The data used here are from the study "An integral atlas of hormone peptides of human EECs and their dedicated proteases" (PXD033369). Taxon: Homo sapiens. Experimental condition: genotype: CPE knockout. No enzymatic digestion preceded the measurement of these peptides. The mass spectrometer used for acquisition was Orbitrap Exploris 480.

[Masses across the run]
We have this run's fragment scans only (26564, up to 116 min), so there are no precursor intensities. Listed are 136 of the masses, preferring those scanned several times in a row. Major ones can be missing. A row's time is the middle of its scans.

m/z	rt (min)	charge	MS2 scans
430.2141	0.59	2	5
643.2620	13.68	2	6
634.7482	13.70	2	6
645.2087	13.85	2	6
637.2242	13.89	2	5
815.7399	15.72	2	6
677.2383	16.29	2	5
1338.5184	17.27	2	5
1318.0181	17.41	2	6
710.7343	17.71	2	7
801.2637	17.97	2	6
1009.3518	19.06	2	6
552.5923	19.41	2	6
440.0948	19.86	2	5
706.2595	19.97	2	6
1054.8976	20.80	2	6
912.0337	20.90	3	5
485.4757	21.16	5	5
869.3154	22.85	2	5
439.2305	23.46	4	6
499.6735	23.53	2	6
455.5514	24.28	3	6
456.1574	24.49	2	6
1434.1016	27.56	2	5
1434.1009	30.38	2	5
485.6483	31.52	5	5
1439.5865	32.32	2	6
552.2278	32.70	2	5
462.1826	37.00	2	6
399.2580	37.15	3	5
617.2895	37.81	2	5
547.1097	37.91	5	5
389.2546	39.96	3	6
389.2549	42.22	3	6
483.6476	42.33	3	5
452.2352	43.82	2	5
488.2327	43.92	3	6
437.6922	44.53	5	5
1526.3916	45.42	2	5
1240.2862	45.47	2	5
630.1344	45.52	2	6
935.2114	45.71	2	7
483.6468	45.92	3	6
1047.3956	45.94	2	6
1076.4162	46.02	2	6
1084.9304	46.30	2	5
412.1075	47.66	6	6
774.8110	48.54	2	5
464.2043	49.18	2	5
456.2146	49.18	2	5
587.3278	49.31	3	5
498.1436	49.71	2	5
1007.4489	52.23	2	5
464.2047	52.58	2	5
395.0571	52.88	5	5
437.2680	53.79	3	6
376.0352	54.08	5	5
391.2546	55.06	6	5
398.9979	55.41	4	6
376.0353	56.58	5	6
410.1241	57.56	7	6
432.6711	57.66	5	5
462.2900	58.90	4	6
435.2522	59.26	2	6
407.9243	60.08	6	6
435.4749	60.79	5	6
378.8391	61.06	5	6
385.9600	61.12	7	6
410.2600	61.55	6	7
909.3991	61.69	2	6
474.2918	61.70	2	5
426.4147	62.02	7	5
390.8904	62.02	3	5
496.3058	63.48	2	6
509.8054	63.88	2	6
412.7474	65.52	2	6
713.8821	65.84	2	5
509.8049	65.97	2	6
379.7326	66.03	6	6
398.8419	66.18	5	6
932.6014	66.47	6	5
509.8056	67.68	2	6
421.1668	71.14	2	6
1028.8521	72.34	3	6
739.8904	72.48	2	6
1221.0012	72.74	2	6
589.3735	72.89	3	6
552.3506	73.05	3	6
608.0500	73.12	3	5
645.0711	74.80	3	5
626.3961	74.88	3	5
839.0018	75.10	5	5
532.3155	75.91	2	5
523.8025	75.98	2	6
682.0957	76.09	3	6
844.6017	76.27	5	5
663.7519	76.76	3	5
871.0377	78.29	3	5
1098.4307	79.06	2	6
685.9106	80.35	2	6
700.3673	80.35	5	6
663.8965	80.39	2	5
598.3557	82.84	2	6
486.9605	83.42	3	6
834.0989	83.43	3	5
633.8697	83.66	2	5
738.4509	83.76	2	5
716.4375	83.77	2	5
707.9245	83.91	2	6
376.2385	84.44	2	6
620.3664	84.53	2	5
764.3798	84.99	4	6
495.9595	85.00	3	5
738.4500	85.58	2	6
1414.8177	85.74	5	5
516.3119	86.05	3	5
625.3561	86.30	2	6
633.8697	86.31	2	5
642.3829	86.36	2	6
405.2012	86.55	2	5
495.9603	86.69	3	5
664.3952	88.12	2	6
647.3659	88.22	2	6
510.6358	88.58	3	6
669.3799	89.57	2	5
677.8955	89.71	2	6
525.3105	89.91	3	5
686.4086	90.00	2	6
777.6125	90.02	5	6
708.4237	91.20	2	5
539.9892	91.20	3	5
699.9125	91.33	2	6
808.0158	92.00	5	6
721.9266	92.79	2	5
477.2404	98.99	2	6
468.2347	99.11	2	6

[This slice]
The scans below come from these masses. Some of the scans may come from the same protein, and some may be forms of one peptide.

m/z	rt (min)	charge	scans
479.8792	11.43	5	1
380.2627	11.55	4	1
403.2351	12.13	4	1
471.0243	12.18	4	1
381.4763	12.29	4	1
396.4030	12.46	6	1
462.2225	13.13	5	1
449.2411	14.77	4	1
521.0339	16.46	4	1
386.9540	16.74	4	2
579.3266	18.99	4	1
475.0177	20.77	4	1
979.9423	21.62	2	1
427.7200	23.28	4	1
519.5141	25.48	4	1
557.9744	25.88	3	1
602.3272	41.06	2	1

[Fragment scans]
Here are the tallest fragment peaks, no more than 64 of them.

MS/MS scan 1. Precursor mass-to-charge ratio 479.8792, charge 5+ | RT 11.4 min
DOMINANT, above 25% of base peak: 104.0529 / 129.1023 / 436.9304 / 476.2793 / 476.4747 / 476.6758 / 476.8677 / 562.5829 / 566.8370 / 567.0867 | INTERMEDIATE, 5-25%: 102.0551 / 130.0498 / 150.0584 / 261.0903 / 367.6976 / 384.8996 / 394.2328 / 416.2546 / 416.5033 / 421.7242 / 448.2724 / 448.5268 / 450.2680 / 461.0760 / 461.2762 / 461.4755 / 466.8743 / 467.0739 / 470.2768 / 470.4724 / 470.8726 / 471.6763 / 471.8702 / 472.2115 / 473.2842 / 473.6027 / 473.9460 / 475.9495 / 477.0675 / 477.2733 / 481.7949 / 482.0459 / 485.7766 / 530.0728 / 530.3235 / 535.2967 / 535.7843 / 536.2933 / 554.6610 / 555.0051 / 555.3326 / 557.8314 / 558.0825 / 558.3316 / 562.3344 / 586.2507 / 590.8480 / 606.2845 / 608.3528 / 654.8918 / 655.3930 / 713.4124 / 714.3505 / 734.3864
Candidate: [+42.0106]-SGREGGKKKPLKQPKKQAKEM
Confidence: very strong, 99%
Source protein: Translation machinery-associated protein 7 (TMA7, Q9Y2S6)
Labelled peaks:
a1 102.0551
immonium M 104.0529
b1 130.0498
y1 150.0584
y2-H2O 261.0903
y6++ 367.6976
b11+++ 394.2328
b8++ 421.7242
b12+++ 436.9304
b4 472.2115
y12+++ 475.9495
prec-H2O^5 476.2793
prec-NH3^5 476.4747
prec-NH3^5 M+1 476.6758
b9++ 485.7766
y9-H2O++ 535.2967
y9-NH3++ 535.7843
b15+++ 554.6610
b6 586.2507
b11++ 590.8480
y5 606.2845
y10++ 608.3528
b12++ 654.8918
b12++ M+1 655.3930
y12++ 713.4124
b7 714.3505
y6 734.3864

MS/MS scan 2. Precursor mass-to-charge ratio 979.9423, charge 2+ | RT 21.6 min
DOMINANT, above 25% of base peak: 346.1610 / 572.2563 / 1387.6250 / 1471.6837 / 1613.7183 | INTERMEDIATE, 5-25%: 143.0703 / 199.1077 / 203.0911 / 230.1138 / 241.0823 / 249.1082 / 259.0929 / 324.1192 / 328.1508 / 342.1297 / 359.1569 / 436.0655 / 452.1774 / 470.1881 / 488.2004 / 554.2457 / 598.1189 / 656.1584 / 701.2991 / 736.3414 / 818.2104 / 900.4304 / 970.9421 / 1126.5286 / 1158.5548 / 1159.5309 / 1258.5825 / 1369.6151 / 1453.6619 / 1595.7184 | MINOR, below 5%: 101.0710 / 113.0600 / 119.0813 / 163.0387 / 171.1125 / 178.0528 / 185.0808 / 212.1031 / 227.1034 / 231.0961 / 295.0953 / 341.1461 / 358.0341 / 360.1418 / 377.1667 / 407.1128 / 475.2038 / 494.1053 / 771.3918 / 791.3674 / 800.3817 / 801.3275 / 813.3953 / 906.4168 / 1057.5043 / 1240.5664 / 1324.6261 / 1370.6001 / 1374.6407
Candidate: EETQPSETKEVEPEPTE
Confidence: very strong, 99%
Source protein: Eukaryotic translation initiation factor 2 subunit 2 (EIF2S2, P20042)
Labelled peaks:
immonium Q 101.0710
int. PT-CO 171.1125
int. PT 199.1077
int. TQ-H2O 212.1031
int. EP 227.1034
int. TQ 230.1138
a2 231.0961
b2-H2O 241.0823
y2 249.1082
b2 259.0929
y3-H2O 328.1508
int. ETQ-H2O 341.1461
b3-H2O 342.1297
y3 346.1610
int. ETQ 359.1569
b3 360.1418
b4-H2O 470.1881
y4 475.2038
b4 488.2004
y5-H2O 554.2457
y5 572.2563
y6 701.2991
y13++ 736.3414
y14-H2O++ 791.3674
b7 801.3275
b16++ 906.4168
prec-H2O++ 970.9421
y9 1057.5043
y10 1158.5548
b11-H2O 1240.5664
b11 1258.5825
b12-H2O 1369.6151
b12-NH3 1370.6001
y12 1374.6407
b12 1387.6250
y13-H2O 1453.6619
y13 1471.6837
b14-H2O 1595.7184
b14 1613.7183

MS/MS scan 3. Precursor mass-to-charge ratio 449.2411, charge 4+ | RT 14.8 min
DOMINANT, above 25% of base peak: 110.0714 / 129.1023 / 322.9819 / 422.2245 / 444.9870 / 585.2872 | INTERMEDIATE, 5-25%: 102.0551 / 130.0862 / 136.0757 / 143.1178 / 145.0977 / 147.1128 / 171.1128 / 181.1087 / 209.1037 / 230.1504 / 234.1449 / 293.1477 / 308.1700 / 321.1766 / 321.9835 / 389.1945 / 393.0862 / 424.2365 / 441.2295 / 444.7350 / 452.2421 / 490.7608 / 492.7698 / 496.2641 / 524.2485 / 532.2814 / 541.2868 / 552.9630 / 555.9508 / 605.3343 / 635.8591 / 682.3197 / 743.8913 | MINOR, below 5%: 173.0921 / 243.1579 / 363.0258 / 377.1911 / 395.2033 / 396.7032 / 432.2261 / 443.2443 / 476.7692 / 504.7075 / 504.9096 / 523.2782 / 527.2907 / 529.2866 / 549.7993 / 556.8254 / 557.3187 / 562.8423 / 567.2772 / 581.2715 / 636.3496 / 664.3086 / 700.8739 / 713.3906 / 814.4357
Candidate: HAVSEGTKAVTKYTSSK
Confidence: very strong, 99%
Source protein: Histone H2B type 1-C/E/F/G/I (H2BC4, P62807) (or a close relative)
Labelled peaks:
immonium E 102.0551
immonium H 110.0714
y1-H2O 129.1023
y1-NH3 130.0862
immonium Y 136.0757
int. AV-CO 143.1178
y1 147.1128
int. AV 171.1128
a2 181.1087
b2 209.1037
int. TK 230.1504
y2 234.1449
y5++ 293.1477
b3 308.1700
y3 321.1766
b4-H2O 377.1911
b4 395.2033
b8-H2O++ 396.7032
y4 422.2245
y12+++ 424.2365
b9-H2O++ 432.2261
b9++ 441.2295
prec-H2O++++ 444.7350
prec-NH3++++ 444.9870
b10++ 490.7608
y9++ 492.7698
y14+++ 496.2641
b5 524.2485
y15+++ 529.2866
b11-H2O++ 532.2814
b11++ 541.2868
y16+++ 552.9630
y10++ 556.8254
y5-H2O 567.2772
b6 581.2715
y5 585.2872
b12++ 605.3343
y12++ 635.8591
b7-H2O 664.3086
b7 682.3197
y6 713.3906
y14++ 743.8913
y7 814.4357

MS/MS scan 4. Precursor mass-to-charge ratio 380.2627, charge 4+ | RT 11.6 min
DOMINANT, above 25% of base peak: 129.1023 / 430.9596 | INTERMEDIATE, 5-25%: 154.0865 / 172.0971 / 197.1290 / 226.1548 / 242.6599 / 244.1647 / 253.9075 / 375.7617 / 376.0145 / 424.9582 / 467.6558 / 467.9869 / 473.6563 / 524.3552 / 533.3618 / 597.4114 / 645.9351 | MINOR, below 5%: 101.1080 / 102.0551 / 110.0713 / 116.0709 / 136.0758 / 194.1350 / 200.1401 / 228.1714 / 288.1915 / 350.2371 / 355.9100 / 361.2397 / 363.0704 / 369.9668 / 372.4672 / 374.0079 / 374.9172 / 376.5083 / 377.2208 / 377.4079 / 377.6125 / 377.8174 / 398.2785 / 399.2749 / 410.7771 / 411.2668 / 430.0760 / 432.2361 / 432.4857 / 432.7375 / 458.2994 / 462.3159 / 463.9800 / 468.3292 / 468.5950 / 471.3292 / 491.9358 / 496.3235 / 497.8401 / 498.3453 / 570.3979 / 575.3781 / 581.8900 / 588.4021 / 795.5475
Candidate: VKPKAAKPKVVKPK
Confidence: very strong, 99%
Source protein: Histone H1.2 (H1-2, P16403)
Labelled peaks:
immonium K 101.1080
y1-H2O 129.1023
y2-H2O 226.1548
b2 228.1714
y2 244.1647
y10+++ 355.9100
prec-H2O++++ 375.7617
prec-H2O++++ M+1 376.0145
y7++ 398.2785
int. KAAK 399.2749
b8++ 410.7771
y12+++ 430.9596
y4 471.3292
y13+++ 473.6563
int. PKAAK 496.3235
y9++ 497.8401
b5 524.3552
y10++ 533.3618
y5 570.3979
y11++ 597.4114
y12++ 645.9351
y7 795.5475

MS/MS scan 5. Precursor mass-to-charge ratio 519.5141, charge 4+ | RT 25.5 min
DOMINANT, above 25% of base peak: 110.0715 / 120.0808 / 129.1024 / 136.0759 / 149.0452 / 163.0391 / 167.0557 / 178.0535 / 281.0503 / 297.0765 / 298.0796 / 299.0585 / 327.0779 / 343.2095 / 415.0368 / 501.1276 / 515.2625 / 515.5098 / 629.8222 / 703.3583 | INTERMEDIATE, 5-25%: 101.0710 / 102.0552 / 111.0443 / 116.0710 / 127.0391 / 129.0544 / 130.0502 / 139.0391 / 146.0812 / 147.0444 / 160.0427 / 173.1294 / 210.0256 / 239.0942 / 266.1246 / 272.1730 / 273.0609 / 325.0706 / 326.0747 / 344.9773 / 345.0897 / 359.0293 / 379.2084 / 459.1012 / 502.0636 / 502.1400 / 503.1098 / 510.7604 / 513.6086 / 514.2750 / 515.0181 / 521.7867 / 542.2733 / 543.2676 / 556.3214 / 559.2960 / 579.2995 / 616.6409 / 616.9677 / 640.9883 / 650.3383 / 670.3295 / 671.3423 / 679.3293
Candidate: HQIYQFTDKDKDNVAPR
Confidence: very strong, 99%
Source protein: Pro-adrenomedullin (ADM, P35318)
Labelled peaks:
immonium Q 101.0710
immonium H 110.0715
immonium F 120.0808
immonium Y 136.0759
b2 266.1246
y2 272.1730
y3 343.2095
b3 379.2084
a4 514.2750
prec-NH3++++ 515.2625
prec-NH3++++ M+1 515.5098
y9++ 521.7867
b4 542.2733
y5 556.3214
y10++ 579.2995
y11++ 629.8222
b5 670.3295
y6 671.3423
y12++ 703.3583

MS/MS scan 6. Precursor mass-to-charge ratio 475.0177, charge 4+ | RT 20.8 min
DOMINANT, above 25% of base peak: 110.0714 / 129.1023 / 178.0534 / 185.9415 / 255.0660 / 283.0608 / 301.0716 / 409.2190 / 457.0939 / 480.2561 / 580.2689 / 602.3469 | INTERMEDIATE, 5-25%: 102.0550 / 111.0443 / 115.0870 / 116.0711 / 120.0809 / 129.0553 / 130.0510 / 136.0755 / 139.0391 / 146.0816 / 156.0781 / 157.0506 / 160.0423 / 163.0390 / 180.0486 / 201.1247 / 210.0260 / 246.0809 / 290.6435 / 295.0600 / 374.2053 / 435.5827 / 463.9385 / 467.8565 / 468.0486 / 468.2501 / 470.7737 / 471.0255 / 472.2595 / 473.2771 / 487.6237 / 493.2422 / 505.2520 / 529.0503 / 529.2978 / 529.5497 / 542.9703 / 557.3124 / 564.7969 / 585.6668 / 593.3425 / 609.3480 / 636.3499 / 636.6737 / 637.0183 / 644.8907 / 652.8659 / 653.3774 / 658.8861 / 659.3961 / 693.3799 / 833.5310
Candidate: AAKLKEKYEKDIAAYR
Confidence: strong, 90%
Source protein: High mobility group protein B1 (HMGB1, P09429) (or a close relative)
Labelled peaks:
immonium E 102.0550
a2 115.0870
immonium Y 136.0755
y3 409.2190
b11+++ 435.5827
prec-NH3++++ 470.7737
prec-NH3++++ M+1 471.0255
b12+++ 473.2771
y4 480.2561
y13+++ 542.9703
y9++ 564.7969
y14+++ 585.6668
y5 593.3425
y15+++ 609.3480
b11++ 652.8659

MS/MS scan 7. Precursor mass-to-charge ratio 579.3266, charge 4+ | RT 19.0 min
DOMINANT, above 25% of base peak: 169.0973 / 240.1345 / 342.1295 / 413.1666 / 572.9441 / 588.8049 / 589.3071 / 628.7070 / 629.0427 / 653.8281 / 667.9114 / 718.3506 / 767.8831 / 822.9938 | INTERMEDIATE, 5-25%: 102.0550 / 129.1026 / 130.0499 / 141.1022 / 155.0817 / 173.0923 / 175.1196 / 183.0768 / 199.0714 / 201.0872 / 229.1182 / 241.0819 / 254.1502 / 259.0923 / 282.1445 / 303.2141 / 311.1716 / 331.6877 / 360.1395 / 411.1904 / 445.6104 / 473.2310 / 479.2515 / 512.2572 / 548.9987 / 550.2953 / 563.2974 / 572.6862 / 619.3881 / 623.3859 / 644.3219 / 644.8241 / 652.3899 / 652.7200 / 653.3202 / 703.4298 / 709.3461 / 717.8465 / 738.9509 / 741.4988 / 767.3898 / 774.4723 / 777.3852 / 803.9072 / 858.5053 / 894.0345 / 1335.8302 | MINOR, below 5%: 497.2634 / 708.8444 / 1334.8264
Candidate: [+42.0106]-SETAPAAPAAAPPAEKAPVKKKAA
Confidence: very strong, 99%
Source protein: Histone H1.2 (H1-2, P16403)
Labelled peaks:
a1 102.0550
b1 130.0499
int. APA 240.1345
b2-H2O 241.0819
b2 259.0923
int. APAA 311.1716
b3-H2O 342.1295
b3 360.1395
b4-H2O 413.1666
y13+++ 445.6104
y17+++ 548.9987
y12++ 619.3881
y20+++ 628.7070
y20+++ M+1 629.0427
y21+++ 652.3899
y21+++ M+1 652.7200
y13++ 667.9114
y14++ 703.4298
y15++ 738.9509
y7 741.4988
y16++ 774.4723
y17++ 822.9938
y18++ 858.5053
y19++ 894.0345
y13 1334.8264
y13 M+1 1335.8302

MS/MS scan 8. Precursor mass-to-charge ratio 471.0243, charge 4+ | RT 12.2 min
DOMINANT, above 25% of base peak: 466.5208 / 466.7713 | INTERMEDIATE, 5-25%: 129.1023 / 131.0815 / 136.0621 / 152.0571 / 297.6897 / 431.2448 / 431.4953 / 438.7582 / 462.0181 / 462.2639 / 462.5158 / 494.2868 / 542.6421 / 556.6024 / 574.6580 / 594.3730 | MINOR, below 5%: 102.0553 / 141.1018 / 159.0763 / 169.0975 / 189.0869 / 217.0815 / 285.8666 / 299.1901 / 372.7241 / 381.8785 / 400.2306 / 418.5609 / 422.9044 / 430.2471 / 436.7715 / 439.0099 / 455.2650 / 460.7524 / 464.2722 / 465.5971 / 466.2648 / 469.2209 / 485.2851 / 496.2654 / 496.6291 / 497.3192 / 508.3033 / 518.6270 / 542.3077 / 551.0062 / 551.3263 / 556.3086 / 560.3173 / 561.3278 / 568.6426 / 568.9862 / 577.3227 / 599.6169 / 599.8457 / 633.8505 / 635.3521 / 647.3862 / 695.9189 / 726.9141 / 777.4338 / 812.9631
Candidate: ETKKKFKDPNAPKRPP
Confidence: very strong, 99%
Source protein: High mobility group protein B1 (HMGB1, P09429) (or a close relative)
Labelled peaks:
a1 102.0553
int. AP-CO 141.1018
int. AP 169.0975
y5++ 297.6897
b5-H2O++ 299.1901
b6-H2O++ 372.7241
y11+++ 422.9044
y8-NH3++ 430.2471
b7-H2O++ 436.7715
y8++ 438.7582
b12+++ 462.2639
y12+++ 465.5971
prec-H2O++++ 466.5208
prec-NH3++++ 466.7713
b8-H2O++ 494.2868
y9++ 496.2654
y4 497.3192
y13+++ 508.3033
y14+++ 551.0062
y10++ 560.3173
y5 594.3730
y11++ 633.8505
b11-H2O++ 635.3521

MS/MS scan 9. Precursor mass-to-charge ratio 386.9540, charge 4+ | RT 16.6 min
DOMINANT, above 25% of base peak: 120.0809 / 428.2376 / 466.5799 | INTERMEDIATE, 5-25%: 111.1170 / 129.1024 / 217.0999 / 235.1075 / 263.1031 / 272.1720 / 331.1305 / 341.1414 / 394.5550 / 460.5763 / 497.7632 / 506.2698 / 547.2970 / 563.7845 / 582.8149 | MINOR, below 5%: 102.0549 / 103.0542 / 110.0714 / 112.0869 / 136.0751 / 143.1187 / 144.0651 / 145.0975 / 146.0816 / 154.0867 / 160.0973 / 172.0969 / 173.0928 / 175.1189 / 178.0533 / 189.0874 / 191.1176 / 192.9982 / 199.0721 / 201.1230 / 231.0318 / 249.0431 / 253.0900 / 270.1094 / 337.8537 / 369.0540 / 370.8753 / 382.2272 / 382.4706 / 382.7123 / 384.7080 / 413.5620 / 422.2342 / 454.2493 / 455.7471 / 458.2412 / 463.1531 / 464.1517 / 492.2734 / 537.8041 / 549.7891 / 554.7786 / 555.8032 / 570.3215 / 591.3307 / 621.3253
Candidate: FDTAVSRPGRGEPR
Confidence: very strong, 99%
Source protein: HLA class I histocompatibility antigen, C alpha chain (HLA-C, P10321)
Labelled peaks:
immonium E 102.0549
immonium R-NH3 112.0869
immonium F 120.0809
int. TA-CO 145.0975
int. TA 173.0928
y1 175.1189
a2 235.1075
b2 263.1031
y2 272.1720
y9+++ 337.8537
y10+++ 370.8753
y7++ 384.7080
y11+++ 394.5550
y12+++ 428.2376
y8-NH3++ 454.2493
y4 458.2412
y13+++ 466.5799
y9-NH3++ 497.7632
y9++ 506.2698
y10-NH3++ 547.2970
y11-NH3++ 582.8149
y11++ 591.3307

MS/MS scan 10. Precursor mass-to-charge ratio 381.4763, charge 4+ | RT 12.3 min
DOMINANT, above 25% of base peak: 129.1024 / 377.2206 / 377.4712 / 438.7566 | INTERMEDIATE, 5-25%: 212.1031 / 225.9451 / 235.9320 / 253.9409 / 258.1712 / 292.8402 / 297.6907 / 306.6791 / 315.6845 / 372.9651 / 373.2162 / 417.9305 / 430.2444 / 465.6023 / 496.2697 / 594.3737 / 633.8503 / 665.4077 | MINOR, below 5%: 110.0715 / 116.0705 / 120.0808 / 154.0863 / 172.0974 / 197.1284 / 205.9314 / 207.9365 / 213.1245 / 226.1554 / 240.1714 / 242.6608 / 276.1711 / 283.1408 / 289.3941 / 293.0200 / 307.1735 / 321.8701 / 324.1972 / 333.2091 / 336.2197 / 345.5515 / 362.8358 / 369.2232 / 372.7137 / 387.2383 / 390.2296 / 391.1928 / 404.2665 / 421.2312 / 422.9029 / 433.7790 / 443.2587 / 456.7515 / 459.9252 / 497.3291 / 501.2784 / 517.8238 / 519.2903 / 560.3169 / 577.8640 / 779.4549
Relative to scan 8, this peptide measures about 358.19 Da lighter. Recurring here: scan 8's y5, y5++, y8++, y9++, y10++, y11++, y11+++ and y12+++.
Candidate: KKFKDPNAPKRPP
Confidence: very strong, 99%
Source protein: High mobility group protein B1 (HMGB1, P09429) (or a close relative)
Labelled peaks:
y1 116.0705
immonium F 120.0808
b2++ 129.1024
int. PN 212.1031
y2 213.1245
int. PK 226.1554
b2-NH3 240.1714
b4-NH3++ 258.1712
int. KF 276.1711
int. PNA 283.1408
y8+++ 292.8402
y5++ 297.6907
b5-NH3++ 315.6845
b5++ 324.1972
y6++ 333.2091
y3 369.2232
prec-NH3++++ 377.2206
prec-NH3++++ M+1 377.4712
b3-NH3 387.2383
y7++ 390.2296
b3 404.2665
b7-NH3++ 421.2312
y11+++ 422.9029
y8-NH3++ 430.2444
y8++ 438.7566
b8-NH3++ 456.7515
y12+++ 465.6023
y9++ 496.2697
int. KFKD 519.2903
y10++ 560.3169
y5 594.3737
y11++ 633.8503
y6 665.4077
y7 779.4549

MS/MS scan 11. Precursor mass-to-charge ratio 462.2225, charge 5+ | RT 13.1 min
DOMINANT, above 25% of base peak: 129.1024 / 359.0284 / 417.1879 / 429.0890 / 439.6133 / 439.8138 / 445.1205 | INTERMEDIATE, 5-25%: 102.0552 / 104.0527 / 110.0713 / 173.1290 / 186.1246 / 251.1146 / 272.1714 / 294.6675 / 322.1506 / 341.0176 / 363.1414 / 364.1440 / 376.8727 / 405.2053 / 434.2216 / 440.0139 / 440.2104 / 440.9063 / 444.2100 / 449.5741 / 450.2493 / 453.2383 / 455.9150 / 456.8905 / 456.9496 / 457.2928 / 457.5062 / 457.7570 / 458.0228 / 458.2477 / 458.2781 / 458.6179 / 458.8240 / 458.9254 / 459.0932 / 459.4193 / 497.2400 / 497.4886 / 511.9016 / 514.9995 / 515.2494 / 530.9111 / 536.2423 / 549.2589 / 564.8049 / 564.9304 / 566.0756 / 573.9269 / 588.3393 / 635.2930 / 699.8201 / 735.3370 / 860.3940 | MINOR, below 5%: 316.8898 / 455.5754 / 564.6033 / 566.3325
Candidate: [+42.0106]-AHAPARC[+57.0215]PSARGSGDGEMGKPR
Confidence: strong, 90%
Source protein: GDP-mannose 4,6 dehydratase (GMDS, O60547)
Labelled peaks:
immonium E 102.0552
immonium M 104.0527
immonium H 110.0713
b2 251.1146
y2 272.1714
y5++ 294.6675
b3 322.1506
y21^5 439.6133
y21^5 M+1 439.8138
y21^5 M+2 440.0139
y21^5 M+3 440.2104
y4 457.2928
prec-H2O^5 458.6179
prec-NH3^5 458.8240
b15+++ 511.9016
b16+++ 530.9111
b17+++ 573.9269
y5 588.3393
b17++ 860.3940

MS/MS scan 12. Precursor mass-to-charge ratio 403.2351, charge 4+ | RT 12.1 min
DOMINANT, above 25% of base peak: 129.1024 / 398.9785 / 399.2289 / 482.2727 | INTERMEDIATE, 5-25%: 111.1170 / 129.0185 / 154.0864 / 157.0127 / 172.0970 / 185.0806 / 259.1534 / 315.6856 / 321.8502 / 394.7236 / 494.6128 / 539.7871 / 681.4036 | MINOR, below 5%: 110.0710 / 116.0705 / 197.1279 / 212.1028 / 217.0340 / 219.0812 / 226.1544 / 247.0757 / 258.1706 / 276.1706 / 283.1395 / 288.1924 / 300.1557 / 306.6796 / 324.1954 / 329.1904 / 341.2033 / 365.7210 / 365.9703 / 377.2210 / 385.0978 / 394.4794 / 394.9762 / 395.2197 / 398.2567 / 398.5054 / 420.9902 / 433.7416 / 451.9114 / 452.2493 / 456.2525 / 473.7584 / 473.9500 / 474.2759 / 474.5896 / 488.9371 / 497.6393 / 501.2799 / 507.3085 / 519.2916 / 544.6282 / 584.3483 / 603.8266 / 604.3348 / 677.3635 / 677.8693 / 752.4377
Relative to scan 10, the neutral mass is about 87.04 Da heavier. Shared peaks include that scan's b2++ and b5++. Shifted by that mass, divided by the ion's charge: scan 10's y2 to 300.1557 (y3 here), y3 to 456.2525 (y4 here), y5 to 681.4036 (y6 here), y5++ to 341.2033 (y6++ here), y6 to 752.4377 (y7 here).
Candidate: KKFKDPNAPKRPPS
Confidence: very strong, 99%
Source protein: High mobility group protein B1 (HMGB1, P09429) (or a close relative)
Labelled peaks:
b2++ 129.1024
int. PN 212.1028
int. PK 226.1544
b4-NH3++ 258.1706
int. KF 276.1706
int. PNA 283.1395
y3 300.1557
b5-NH3++ 315.6856
y9+++ 321.8502
b5++ 324.1954
y6++ 341.2033
prec-NH3++++ 398.9785
prec-NH3++++ M+1 399.2289
y8++ 433.7416
y12+++ 451.9114
y12+++ M+1 452.2493
y4 456.2525
y9-NH3++ 473.7584
y9++ 482.2727
y13+++ 494.6128
int. KFKD 519.2916
y10++ 539.7871
y5 584.3483
y11++ 603.8266
y12++ 677.3635
y12++ M+1 677.8693
y6 681.4036
y7 752.4377

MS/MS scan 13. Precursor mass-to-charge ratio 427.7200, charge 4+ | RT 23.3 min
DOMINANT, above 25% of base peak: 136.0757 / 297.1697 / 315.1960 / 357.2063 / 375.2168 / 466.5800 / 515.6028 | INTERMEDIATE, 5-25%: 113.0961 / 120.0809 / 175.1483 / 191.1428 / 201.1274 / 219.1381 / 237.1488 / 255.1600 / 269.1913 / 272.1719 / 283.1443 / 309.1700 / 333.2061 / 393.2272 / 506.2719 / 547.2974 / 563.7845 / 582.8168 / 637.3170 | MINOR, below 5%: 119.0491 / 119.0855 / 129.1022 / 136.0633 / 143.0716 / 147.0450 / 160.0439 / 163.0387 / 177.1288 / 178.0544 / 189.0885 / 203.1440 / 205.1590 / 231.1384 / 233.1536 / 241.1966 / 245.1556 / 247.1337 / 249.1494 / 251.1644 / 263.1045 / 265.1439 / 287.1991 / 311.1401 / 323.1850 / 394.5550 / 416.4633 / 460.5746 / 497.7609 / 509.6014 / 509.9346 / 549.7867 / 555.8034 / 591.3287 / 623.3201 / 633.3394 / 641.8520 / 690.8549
Compared with scan 9, the neutral mass is about 163.06 Da heavier. The peaks in common include that scan's y2, y9++, y11++, y11+++ and y13+++.
Candidate: YFDTAVSRPGRGEPR
Confidence: very strong, 99%
Source protein: HLA class I histocompatibility antigen, C alpha chain (HLA-C, P10321)
Labelled peaks:
immonium F 120.0809
immonium Y 136.0757
int. FD 263.1045
y2 272.1719
a2 283.1443
b2 311.1401
y11+++ 394.5550
y13+++ 466.5800
y9-NH3++ 497.7609
y9++ 506.2719
y14+++ 515.6028
y10-NH3++ 547.2974
y11-NH3++ 582.8168
y11++ 591.3287
y12-NH3++ 633.3394
y12++ 641.8520
y13-NH3++ 690.8549

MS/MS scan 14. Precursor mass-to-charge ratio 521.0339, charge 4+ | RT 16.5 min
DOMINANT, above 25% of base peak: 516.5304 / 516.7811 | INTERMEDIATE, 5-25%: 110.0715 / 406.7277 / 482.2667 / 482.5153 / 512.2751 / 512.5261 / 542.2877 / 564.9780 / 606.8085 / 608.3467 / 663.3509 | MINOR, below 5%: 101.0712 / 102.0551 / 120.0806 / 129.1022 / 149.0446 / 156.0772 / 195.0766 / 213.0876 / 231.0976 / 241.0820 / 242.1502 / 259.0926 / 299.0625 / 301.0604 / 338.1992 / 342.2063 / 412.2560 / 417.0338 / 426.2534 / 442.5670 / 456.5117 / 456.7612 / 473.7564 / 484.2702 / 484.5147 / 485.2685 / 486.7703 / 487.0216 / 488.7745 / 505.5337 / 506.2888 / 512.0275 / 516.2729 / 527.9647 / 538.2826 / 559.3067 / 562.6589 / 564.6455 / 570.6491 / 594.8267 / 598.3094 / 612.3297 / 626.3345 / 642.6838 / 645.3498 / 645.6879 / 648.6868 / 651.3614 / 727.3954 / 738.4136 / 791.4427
Candidate: EEIQKKLEAAEERRKSH
Confidence: very strong, 99%
Source protein: Stathmin (STMN1, P16949)
Labelled peaks:
immonium Q 101.0712
a1 102.0551
immonium H 110.0715
y1 156.0772
a2 231.0976
b2-H2O 241.0820
int. IQ 242.1502
b2 259.0926
y5++ 342.2063
y6++ 406.7277
b7-H2O++ 426.2534
y11+++ 442.5670
y15++++ 456.5117
y15++++ M+1 456.7612
y12+++ 485.2685
y16++++ 488.7745
prec-H2O++++ 516.5304
prec-NH3++++ 516.7811
y13+++ 527.9647
y9++ 542.2877
y14+++ 570.6491
y10++ 606.8085
y15+++ 608.3467
b11-H2O++ 626.3345
b16+++ 642.6838
y16+++ 651.3614
y11++ 663.3509
y12++ 727.3954
b6-H2O 738.4136
y13++ 791.4427

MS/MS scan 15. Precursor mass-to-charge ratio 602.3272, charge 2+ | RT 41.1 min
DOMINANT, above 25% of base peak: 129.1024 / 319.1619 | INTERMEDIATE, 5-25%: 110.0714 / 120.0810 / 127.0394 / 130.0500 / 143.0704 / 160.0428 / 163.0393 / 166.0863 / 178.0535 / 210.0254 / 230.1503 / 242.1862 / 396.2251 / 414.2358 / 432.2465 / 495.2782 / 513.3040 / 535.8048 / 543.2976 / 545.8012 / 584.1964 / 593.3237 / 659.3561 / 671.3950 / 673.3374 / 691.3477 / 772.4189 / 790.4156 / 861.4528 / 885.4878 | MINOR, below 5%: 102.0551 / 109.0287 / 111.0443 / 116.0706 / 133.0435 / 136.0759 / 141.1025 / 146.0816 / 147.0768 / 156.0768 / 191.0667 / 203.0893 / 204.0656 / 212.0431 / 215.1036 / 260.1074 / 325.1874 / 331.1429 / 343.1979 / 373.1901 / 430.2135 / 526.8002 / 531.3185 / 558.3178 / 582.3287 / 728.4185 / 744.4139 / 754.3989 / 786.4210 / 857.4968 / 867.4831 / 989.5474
Candidate: [+42.0106]-ATKAVC[+57.0215]VLKGD
Confidence: very strong, 99%
Source protein: Superoxide dismutase [Cu-Zn] (SOD1, P00441)
Labelled peaks:
immonium C(cam) 133.0435
y2 191.0667
b2 215.1036
y3 319.1619
b3-H2O 325.1874
int. AVC[+57.0215] 331.1429
b3 343.1979
int. C[+57.0215]VL 373.1901
b4-H2O 396.2251
b4 414.2358
int. AVC[+57.0215]V 430.2135
y4 432.2465
y9++ 495.2782
b5 513.3040
b10-H2O++ 526.8002
y5 531.3185
b10++ 535.8048
y10++ 545.8012
prec-H2O++ 593.3237
b6 673.3374
y6 691.3477
b7-H2O 754.3989
y7 790.4156
a8 857.4968
y8 861.4528
b8-H2O 867.4831
b8 885.4878
y9 989.5474

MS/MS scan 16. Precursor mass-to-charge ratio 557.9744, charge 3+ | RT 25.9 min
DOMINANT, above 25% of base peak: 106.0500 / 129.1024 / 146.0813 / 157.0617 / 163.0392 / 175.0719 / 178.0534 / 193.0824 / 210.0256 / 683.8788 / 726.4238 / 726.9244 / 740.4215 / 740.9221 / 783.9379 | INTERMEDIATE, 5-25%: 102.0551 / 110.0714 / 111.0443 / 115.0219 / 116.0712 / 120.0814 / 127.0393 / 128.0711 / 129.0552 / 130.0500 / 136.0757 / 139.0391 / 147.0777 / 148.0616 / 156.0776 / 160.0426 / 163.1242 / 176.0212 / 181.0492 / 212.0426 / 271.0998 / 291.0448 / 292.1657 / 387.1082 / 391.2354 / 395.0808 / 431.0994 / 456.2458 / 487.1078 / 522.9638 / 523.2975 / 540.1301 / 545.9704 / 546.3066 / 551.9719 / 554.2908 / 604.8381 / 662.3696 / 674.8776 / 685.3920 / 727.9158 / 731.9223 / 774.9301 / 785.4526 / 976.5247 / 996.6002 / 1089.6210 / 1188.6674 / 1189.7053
Candidate: YKVLKQVHPDTGISS
Confidence: very strong, 98%
Source protein: Histone H2B type 1-C/E/F/G/I (H2BC4, P62807) (or a close relative)
Labelled peaks:
y1 106.0500
immonium H 110.0714
immonium Y 136.0757
y2-H2O 175.0719
y2 193.0824
b2 292.1657
b3 391.2354
prec-H2O+++ 551.9719
b10++ 604.8381
b12-H2O++ 674.8776
b12++ 683.8788
b13++ 740.4215
b13++ M+1 740.9221
b14-H2O++ 774.9301
b14++ 783.9379
b8 996.6002

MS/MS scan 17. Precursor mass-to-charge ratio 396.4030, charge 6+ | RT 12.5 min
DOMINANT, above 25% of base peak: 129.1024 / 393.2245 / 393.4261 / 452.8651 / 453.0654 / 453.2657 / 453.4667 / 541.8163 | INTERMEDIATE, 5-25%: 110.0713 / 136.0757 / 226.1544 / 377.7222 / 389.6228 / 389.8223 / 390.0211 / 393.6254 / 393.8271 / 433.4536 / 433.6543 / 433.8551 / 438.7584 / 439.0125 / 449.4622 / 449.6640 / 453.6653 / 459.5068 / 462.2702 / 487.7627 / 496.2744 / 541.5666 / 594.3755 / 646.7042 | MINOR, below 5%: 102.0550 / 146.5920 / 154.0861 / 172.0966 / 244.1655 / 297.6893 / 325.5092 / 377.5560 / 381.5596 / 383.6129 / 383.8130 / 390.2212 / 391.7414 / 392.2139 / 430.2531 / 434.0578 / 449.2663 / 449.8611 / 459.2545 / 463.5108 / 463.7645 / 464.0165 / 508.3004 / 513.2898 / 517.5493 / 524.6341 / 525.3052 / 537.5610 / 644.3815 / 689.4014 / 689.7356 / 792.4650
Against scan 8, the neutral mass is about 492.31 Da heavier. The peaks in common include that scan's y5, y5++, y8++, y9++ and y13+++.
Candidate: IPPKGETKKKFKDPNAPKRPP
Confidence: strong, 90%
Source protein: High mobility group protein B1 (HMGB1, P09429) (or a close relative)
Labelled peaks:
immonium E 102.0550
y5++ 297.6893
y20^6 377.5560
y20^6 M+1 377.7222
y8++ 438.7584
y9-NH3++ 487.7627
y9++ 496.2744
y13+++ 508.3004
y5 594.3755
y17+++ 646.7042
y18+++ 689.4014
y18+++ M+1 689.7356

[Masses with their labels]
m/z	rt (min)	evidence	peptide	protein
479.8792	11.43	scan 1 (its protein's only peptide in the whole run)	[+42.0106]-SGREGGKKKPLKQPKKQAKEM	TMA7 (rests on one peptide)
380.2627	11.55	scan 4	VKPKAAKPKVVKPK	H1-2
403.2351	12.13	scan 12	KKFKDPNAPKRPPS	HMGB1 (or a close relative)
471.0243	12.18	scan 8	ETKKKFKDPNAPKRPP	HMGB1 (or a close relative)
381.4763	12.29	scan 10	KKFKDPNAPKRPP	HMGB1 (or a close relative)
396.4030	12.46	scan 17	IPPKGETKKKFKDPNAPKRPP	HMGB1 (or a close relative)
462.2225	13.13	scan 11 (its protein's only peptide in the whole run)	[+42.0106]-AHAPARC[+57.0215]PSARGSGDGEMGKPR	GMDS (rests on one peptide)
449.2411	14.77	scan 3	HAVSEGTKAVTKYTSSK	H2BC4 (or a close relative)
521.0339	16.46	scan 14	EEIQKKLEAAEERRKSH	STMN1
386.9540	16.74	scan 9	FDTAVSRPGRGEPR	HLA-C
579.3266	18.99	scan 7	[+42.0106]-SETAPAAPAAAPPAEKAPVKKKAA	H1-2
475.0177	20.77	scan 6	AAKLKEKYEKDIAAYR	HMGB1 (or a close relative)
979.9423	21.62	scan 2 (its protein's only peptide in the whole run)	EETQPSETKEVEPEPTE	EIF2S2 (rests on one peptide)
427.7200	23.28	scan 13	YFDTAVSRPGRGEPR	HLA-C
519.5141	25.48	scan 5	HQIYQFTDKDKDNVAPR	ADM
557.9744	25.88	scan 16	YKVLKQVHPDTGISS	H2BC4 (or a close relative)
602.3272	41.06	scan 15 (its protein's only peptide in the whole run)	[+42.0106]-ATKAVC[+57.0215]VLKGD	SOD1 (rests on one peptide)

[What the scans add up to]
- Scans 3 and 16: 2 peptides of Histone H2B type 1-C/E/F/G/I (H2BC4, P62807). These scans cover residues 43-57 and 110-126 of its 126 residues. Each could also come from a close relative.
- Scans 4 and 7: 2 peptides of Histone H1.2 (H1-2, P16403). These scans cover residues 2-25 and 193-206 of its 213 residues.
- Scans 6, 8, 10, 12 and 17: 5 peptides of High mobility group protein B1 (HMGB1, P09429). These scans cover residues 79-100 and 148-163 of its 215 residues. Each could also come from a close relative.
- Scans 9 and 13: 2 peptides of HLA class I histocompatibility antigen, C alpha chain (HLA-C, P10321). These scans cover residues 31-45 of its 366 residues.